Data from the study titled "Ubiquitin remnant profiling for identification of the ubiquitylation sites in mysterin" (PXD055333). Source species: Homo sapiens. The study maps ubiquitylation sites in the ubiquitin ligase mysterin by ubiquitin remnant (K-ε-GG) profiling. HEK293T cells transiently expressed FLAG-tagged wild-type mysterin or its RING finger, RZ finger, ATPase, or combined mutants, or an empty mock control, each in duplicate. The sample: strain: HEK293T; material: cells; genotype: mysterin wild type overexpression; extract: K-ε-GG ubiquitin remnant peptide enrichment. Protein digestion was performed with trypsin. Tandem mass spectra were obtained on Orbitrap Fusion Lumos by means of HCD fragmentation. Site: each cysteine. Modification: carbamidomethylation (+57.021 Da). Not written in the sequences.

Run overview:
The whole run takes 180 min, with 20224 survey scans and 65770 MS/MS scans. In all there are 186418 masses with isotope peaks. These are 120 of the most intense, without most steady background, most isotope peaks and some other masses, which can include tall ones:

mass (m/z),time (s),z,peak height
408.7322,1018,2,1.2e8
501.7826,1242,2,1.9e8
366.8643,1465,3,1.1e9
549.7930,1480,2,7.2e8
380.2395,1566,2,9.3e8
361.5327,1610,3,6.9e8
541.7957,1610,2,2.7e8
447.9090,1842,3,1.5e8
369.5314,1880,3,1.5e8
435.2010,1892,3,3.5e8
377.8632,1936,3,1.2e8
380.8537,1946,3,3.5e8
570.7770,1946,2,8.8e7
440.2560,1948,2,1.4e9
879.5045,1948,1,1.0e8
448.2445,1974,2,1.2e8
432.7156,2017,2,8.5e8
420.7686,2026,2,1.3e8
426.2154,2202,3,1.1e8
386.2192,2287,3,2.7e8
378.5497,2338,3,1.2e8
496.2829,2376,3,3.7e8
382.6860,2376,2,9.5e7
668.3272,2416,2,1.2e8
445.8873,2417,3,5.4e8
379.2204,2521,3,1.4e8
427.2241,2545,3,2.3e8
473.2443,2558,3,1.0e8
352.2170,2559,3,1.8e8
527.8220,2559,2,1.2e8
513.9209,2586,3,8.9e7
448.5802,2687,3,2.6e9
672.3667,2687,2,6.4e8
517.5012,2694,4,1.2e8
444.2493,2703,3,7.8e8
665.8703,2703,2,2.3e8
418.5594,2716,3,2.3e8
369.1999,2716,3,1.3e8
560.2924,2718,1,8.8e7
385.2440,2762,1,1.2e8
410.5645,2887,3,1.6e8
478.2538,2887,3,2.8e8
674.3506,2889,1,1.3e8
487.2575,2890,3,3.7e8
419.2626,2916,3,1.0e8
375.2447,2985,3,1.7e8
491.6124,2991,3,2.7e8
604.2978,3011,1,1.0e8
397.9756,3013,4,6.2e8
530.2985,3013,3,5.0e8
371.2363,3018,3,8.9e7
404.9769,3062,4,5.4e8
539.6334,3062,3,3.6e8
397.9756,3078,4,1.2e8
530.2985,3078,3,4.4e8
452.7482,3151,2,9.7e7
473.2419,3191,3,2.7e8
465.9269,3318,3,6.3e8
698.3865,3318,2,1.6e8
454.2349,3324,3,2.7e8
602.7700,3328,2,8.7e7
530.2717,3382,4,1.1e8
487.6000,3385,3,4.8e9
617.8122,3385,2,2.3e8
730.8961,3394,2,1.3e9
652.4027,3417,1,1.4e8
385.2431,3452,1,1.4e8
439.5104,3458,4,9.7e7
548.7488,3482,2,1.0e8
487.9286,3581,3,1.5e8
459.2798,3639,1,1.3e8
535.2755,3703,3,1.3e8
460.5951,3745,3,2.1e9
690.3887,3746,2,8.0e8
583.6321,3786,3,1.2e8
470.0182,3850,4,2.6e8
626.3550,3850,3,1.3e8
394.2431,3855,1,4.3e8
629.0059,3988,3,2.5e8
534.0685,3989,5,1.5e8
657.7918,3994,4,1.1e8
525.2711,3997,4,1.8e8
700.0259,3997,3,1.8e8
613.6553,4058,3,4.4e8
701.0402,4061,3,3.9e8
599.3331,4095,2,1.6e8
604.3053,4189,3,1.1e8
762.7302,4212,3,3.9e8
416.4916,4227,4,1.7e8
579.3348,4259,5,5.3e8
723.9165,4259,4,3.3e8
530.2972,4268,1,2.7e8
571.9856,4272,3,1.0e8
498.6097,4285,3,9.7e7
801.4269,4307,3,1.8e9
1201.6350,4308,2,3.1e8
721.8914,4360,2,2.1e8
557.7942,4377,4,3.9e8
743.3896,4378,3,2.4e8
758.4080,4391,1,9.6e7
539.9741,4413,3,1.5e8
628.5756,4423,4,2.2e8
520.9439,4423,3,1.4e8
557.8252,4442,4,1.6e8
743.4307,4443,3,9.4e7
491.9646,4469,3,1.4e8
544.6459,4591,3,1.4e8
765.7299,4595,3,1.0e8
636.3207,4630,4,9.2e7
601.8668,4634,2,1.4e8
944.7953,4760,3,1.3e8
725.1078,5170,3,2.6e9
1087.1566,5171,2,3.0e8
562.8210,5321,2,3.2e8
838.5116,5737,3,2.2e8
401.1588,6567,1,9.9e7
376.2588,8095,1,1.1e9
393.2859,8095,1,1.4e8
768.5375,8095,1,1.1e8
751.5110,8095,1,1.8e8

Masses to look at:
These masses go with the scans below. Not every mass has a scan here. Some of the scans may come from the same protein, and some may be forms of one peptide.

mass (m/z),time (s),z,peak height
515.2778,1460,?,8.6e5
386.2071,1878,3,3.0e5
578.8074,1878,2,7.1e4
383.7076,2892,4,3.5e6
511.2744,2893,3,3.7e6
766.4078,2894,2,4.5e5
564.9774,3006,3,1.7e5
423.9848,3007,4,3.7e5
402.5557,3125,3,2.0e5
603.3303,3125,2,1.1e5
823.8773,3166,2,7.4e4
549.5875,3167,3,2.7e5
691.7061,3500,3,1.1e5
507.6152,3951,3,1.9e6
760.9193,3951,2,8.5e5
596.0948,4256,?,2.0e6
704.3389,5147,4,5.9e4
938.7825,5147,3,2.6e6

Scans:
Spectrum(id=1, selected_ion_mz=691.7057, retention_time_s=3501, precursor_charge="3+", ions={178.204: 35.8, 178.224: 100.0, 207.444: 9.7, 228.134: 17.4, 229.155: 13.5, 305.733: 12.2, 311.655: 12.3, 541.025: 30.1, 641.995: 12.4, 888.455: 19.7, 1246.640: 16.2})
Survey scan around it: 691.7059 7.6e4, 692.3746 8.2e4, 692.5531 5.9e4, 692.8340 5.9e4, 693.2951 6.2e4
Labelled peaks: b3 = 228.134, y7 = 888.455, y11 = 1246.640
Putative IDs: {"GVAIGQTSLTASVTNK[GG]AGQR": "60%"}
Protein: Nuclear pore membrane glycoprotein 210 (NUP210, Q8TEM1), if the peptide is right

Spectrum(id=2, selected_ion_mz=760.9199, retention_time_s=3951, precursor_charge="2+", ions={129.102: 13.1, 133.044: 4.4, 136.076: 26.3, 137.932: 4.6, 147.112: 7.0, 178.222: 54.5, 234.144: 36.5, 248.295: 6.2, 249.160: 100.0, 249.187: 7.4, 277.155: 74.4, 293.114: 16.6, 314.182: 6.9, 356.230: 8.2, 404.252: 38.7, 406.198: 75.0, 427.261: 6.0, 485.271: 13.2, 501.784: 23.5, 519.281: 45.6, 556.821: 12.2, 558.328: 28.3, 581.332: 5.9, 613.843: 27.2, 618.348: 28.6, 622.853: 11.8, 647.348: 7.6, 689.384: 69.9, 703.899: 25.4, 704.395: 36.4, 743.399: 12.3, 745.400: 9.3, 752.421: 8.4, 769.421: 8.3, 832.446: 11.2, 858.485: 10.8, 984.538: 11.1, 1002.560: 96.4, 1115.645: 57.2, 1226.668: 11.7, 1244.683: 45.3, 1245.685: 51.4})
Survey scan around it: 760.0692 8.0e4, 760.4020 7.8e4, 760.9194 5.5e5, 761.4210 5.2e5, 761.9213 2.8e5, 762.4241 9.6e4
Labelled peaks: y1-H2O = 129.102, imm(Y) = 136.076, y1 = 147.112, y2 = 234.144, a2 = 249.160, b2 = 277.155, int. YE = 293.114, int. K[GG]A = 314.182, int. LK[GG] = 356.230, y4 = 404.252, b3 = 406.198, int. ELK[GG] = 485.271, b8(2+) = 501.784, b4 = 519.281, y10(2+) = 558.328, y11-H2O(2+) = 613.843, y6 = 618.348, y11(2+) = 622.853, y7 = 689.384, b5-H2O = 743.399, b6 = 832.446, b8 = 1002.560, y10 = 1115.645, y11-H2O = 1226.668, y11 = 1244.683, y11 iso1 = 1245.685
Putative IDs: {"LYELK[GG]AAVDGLSK": "99%"}
Protein: Aminoacyl tRNA synthase complex-interacting multifunctional protein 2 (AIMP2, Q13155)

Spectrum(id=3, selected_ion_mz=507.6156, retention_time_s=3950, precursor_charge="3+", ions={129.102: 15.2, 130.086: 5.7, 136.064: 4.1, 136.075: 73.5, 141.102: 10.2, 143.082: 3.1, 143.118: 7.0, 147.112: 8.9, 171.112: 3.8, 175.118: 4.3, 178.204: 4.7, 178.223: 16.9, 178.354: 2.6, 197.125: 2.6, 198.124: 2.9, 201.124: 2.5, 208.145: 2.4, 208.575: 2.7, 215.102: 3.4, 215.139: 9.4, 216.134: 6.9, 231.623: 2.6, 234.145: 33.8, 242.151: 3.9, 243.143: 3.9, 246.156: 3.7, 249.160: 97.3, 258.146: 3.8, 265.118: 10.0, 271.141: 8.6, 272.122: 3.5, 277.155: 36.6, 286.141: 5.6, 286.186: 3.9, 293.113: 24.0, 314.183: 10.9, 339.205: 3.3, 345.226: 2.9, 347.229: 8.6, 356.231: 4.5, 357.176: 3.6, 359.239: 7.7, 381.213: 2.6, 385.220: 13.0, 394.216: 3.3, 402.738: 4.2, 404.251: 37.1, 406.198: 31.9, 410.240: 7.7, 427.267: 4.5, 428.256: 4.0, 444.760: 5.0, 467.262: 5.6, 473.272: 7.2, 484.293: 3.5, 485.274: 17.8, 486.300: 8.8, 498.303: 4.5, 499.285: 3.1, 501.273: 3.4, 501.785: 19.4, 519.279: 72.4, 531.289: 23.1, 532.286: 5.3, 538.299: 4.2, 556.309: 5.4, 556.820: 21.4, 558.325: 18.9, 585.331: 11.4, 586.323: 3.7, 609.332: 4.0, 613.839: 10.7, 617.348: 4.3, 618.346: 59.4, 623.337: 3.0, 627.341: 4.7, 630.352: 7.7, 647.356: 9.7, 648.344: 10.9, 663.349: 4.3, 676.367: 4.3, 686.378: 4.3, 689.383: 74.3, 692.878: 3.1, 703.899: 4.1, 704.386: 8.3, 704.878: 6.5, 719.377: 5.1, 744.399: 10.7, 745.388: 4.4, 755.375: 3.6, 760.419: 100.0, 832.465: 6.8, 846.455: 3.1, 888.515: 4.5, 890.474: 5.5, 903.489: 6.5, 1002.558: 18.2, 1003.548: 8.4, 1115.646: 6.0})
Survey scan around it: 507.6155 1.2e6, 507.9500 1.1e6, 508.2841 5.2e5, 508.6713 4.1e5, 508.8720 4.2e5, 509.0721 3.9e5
Same neutral mass as scan 2, at another charge and at about the same time. Recurring here: scan 2's b8(2+), y1, y2, y4, y6, y7, y10 and y10(2+).
Labelled peaks: y1-H2O = 129.102, y1-NH3 = 130.086, imm(Y) = 136.075, int. AA = 143.082, int. AV-CO = 143.118, y1 = 147.112, int. AV = 171.112, int. LS = 201.124, int. VD = 215.102, y2-H2O = 216.134, y2 = 234.145, int. AAV = 242.151, a2 = 249.160, int. GLS = 258.146, int. YE-CO = 265.118, int. VDG = 272.122, b2 = 277.155, int. AVD = 286.141, int. K[GG]A-CO = 286.186, int. YE = 293.113, int. K[GG]A = 314.183, y3 = 347.229, int. LK[GG] = 356.231, int. AAVD = 357.176, b5(2+) = 381.213, int. K[GG]AA = 385.220, y4 = 404.251, b3 = 406.198, int. LK[GG]A = 427.267, int. ELK[GG]-H2O = 467.262, int. ELK[GG] = 485.274, int. LK[GG]AA = 498.303, b4-H2O = 501.273, b8(2+) = 501.785, b4 = 519.279, int. ELK[GG]A = 556.309, y10(2+) = 558.325, y11-H2O(2+) = 613.839, y6 = 618.346, y7 = 689.383, y12(2+) = 704.386, b5-NH3 = 744.399, y8 = 760.419, b6 = 832.465, b7 = 903.489, b8 = 1002.558, y10 = 1115.646
Putative IDs: {"LYELK[GG]AAVDGLSK": "99%"}
Protein: Aminoacyl tRNA synthase complex-interacting multifunctional protein 2 (AIMP2, Q13155)

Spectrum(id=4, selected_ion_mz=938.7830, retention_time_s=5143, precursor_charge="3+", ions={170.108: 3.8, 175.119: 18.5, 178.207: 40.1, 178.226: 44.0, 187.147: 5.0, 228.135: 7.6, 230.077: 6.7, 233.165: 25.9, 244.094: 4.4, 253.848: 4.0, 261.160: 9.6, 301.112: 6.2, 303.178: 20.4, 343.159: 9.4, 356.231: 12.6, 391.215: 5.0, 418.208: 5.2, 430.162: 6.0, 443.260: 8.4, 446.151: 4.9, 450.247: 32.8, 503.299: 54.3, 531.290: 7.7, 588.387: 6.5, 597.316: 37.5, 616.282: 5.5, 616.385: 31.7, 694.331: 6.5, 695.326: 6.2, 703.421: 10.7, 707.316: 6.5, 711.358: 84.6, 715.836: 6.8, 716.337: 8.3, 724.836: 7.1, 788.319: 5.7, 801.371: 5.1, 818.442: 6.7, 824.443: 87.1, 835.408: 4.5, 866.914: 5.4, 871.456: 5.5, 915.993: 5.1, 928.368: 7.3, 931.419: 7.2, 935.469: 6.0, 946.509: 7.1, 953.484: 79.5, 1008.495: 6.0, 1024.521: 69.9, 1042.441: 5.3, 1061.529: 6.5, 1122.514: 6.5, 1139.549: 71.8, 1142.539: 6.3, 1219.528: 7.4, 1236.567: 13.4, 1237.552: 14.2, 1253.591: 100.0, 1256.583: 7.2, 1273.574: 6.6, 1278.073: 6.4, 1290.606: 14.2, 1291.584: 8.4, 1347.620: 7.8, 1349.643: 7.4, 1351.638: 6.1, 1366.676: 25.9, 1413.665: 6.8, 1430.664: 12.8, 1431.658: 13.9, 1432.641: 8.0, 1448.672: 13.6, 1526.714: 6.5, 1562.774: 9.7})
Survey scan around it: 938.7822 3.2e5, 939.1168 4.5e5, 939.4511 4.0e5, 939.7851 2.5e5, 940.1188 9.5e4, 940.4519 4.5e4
Labelled peaks: y1 = 175.119, int. LN = 228.135, int. DN = 230.077, a2 = 233.165, int. DQ = 244.094, b2 = 261.160, int. NDA = 301.112, y2 = 303.178, int. K[GG]I = 356.231, int. K[GG]IS = 443.260, int. SDQD = 446.151, y3 = 450.247, b3 = 503.299, a4 = 588.387, y4 = 597.316, b4 = 616.385, y5-NH3 = 694.331, b5 = 703.421, y5 = 711.358, b12-H2O(2+) = 715.836, b12-H2O(2+) iso1 = 716.337, b12(2+) = 724.836, b6 = 818.442, y6 = 824.443, y7-H2O = 935.469, b7 = 946.509, y7 = 953.484, y8 = 1024.521, b8 = 1061.529, y9-NH3 = 1122.514, y9 = 1139.549, y10-NH3 = 1236.567, y10 = 1253.591, b21(2+) = 1256.583, b10-NH3 = 1273.574, b10 = 1290.606, b11 = 1347.620, y11-NH3 = 1349.643, y11 = 1366.676, b12-H2O = 1430.664, b12-H2O iso1 = 1431.658, b12 = 1448.672
Putative IDs: {"IFK[GG]ISDQDNDGTLNDAELNFFQR": "99%"}
Protein: Mitochondrial Rho GTPase 1 (RHOT1, Q8IXI2)

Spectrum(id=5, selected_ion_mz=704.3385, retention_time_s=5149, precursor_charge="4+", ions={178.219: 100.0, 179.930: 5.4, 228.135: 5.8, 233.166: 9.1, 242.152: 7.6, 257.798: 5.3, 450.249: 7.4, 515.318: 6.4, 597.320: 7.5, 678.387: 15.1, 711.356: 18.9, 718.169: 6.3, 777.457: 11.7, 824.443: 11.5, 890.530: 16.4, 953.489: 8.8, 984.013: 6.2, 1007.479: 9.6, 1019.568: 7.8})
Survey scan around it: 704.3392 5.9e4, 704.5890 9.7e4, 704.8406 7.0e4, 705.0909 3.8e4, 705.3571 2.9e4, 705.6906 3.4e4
Same neutral mass as scan 4, in a different charge state and at about the same time. The peaks in common include that scan's y3, y4, y5, y6 and y7.
Labelled peaks: a2 = 233.166, y3 = 450.249, y4 = 597.320, y5 = 711.356, y6 = 824.443, y7 = 953.489, y8-NH3 = 1007.479
Putative IDs: {"IFK[GG]ISDQDNDGTLNDAELNFFQR": "60%"}
Protein: Mitochondrial Rho GTPase 1 (RHOT1, Q8IXI2), if the peptide is right

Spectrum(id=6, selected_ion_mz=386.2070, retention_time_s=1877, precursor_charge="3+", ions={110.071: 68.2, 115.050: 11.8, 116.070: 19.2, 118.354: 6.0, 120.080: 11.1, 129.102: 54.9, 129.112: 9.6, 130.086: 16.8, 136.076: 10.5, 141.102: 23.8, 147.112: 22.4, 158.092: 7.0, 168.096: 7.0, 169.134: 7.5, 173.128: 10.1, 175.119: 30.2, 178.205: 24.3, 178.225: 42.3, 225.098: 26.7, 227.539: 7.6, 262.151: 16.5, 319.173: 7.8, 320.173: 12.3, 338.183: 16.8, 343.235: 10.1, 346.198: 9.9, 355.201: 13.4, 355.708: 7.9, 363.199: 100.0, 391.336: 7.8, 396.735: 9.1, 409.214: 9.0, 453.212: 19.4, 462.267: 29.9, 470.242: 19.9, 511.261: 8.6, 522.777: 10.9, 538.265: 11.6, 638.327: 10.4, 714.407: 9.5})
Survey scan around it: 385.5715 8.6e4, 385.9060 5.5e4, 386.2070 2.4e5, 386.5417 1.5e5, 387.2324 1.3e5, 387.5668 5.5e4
Labelled peaks: imm(H) = 110.071, y1-NH3 = 158.092, y1 = 175.119, b2 = 225.098, y2 = 262.151, b3-H2O = 320.173, b3 = 338.183, y3 = 363.199, b4 = 453.212, y4 = 462.267
Putative IDs: {"HSIDK[GG]VTSR": "98%"}
Protein: Mitochondrial Rho GTPase 1 (RHOT1, Q8IXI2)

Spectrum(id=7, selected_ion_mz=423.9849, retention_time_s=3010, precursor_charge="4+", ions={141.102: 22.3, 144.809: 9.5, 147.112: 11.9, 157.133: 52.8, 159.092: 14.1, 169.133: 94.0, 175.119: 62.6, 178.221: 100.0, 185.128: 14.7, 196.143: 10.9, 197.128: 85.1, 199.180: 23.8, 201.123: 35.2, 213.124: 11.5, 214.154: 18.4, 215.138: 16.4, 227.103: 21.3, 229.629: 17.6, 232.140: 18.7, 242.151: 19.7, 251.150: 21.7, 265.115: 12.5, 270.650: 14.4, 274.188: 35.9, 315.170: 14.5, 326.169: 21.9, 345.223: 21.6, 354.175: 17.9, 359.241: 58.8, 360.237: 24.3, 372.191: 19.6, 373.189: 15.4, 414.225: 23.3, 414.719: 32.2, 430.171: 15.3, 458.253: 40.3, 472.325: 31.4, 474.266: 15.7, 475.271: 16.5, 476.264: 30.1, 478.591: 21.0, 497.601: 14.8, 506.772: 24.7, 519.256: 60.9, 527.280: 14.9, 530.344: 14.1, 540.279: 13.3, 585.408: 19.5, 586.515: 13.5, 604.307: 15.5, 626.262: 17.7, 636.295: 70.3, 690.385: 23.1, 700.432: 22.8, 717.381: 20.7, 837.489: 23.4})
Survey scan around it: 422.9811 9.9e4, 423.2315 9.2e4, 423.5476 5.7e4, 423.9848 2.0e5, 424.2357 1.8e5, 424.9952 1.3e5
Labelled peaks: a2 = 157.133, y1 = 175.119, b2 = 185.128, y3 = 359.241, int. EYH = 430.171, y4 = 472.325, y5 = 585.408, y10(2+) = 690.385, y6 = 700.432, y7 = 837.489
Putative IDs: {"ALEYHK[GG]HDLLLAR": "99%"}
Protein: G-protein-signaling modulator 1 (GPSM1, Q86YR5)

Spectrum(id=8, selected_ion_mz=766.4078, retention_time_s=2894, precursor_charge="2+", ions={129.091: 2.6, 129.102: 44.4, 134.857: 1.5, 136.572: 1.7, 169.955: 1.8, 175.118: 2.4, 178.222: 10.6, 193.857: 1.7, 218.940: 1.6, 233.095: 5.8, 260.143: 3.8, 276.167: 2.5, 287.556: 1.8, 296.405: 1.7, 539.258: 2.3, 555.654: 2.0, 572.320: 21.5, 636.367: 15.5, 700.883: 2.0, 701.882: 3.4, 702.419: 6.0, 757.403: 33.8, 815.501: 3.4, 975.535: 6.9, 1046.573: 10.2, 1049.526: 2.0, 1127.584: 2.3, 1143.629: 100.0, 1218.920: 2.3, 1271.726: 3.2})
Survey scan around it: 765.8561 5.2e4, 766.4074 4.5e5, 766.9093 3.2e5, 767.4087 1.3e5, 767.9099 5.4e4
Labelled peaks: y1 = 175.118, a2 = 233.095, int. MK = 260.143, y2 = 276.167, b5-H2O = 539.258, y9(2+) = 572.320, y10(2+) = 636.367, y11(2+) = 701.882, y5 = 702.419, precursor-H2O(2+) = 757.403, y6 = 815.501, y7 = 975.535, y8 = 1046.573, y9 = 1143.629, y10 = 1271.726
Putative IDs: {"EMKPACIK[GG]ALTR": "99%"}
Protein: Mitochondrial Rho GTPase 1 (RHOT1, Q8IXI2)

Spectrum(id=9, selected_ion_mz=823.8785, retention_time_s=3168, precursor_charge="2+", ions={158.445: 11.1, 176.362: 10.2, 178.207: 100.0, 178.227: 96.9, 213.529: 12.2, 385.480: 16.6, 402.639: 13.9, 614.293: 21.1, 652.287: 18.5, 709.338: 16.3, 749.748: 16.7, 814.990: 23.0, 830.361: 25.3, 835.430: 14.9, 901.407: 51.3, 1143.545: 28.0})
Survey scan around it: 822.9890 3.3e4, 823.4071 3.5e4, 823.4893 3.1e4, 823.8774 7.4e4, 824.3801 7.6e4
Labelled peaks: y4 = 614.293, y9(2+) = 652.287, y6 = 830.361, y7 = 901.407, y8 = 1143.545
Putative IDs: {"ETLCK[GG]ASEFYER": "90%"}
Protein: G-protein-signaling modulator 1 (GPSM1, Q86YR5)

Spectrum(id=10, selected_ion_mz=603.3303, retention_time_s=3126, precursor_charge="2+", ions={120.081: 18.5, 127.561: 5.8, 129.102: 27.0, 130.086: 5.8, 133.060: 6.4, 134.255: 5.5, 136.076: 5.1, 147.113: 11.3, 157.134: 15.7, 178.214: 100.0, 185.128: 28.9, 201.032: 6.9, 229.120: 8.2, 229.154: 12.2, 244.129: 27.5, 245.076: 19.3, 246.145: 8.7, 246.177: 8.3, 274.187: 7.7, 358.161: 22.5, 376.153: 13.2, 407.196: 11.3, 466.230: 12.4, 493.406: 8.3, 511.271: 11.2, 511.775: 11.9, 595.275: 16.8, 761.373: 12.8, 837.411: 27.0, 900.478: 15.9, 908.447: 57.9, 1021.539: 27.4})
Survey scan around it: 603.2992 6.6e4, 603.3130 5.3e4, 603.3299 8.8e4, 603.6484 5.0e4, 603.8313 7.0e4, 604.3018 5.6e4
Labelled peaks: imm(F) = 120.081, y1-H2O = 129.102, y1-NH3 = 130.086, y1 = 147.113, a2 = 157.134, b2 = 185.128, y2-H2O = 244.129, y4 = 466.230, y8(2+) = 511.271, y8(2+) iso1 = 511.775, y5 = 595.275, y6 = 837.411, y7 = 908.447, y8 = 1021.539
Putative IDs: {"LAIAK[GG]EFGDK": "99%"}
Protein: G-protein-signaling modulator 1 (GPSM1, Q86YR5)

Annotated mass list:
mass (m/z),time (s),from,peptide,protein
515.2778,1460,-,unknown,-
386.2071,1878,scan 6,HSIDK[GG]VTSR,RHOT1
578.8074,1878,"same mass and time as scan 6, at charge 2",HSIDK[GG]VTSR,RHOT1
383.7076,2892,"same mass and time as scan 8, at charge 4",EMKPACIK[GG]ALTR,RHOT1
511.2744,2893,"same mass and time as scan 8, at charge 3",EMKPACIK[GG]ALTR,RHOT1
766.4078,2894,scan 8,EMKPACIK[GG]ALTR,RHOT1
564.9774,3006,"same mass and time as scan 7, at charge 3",ALEYHK[GG]HDLLLAR,GPSM1
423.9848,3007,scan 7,ALEYHK[GG]HDLLLAR,GPSM1
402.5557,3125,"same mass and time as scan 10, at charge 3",LAIAK[GG]EFGDK,GPSM1
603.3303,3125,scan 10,LAIAK[GG]EFGDK,GPSM1
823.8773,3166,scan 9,ETLCK[GG]ASEFYER,GPSM1
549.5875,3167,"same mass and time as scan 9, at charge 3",ETLCK[GG]ASEFYER,GPSM1
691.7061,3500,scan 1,GVAIGQTSLTASVTNK[GG]AGQR (uncertain),"NUP210, if the peptide is right"
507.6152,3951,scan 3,LYELK[GG]AAVDGLSK,AIMP2
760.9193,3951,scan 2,LYELK[GG]AAVDGLSK,AIMP2
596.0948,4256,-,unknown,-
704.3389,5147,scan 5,IFK[GG]ISDQDNDGTLNDAELNFFQR (uncertain),"RHOT1, if the peptide is right"
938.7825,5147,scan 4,IFK[GG]ISDQDNDGTLNDAELNFFQR,RHOT1

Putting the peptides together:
- Scans 4, 6 and 8: 3 peptides of Mitochondrial Rho GTPase 1 (RHOT1, Q8IXI2). These scans cover residues 88-96 and 180-214 of its 618 residues. Scan 5 may belong here too.
- Scans 7, 9 and 10: 3 peptides of G-protein-signaling modulator 1 (GPSM1, Q86YR5). These scans cover residues 85-97, 183-194 and 236-245 of its 675 residues.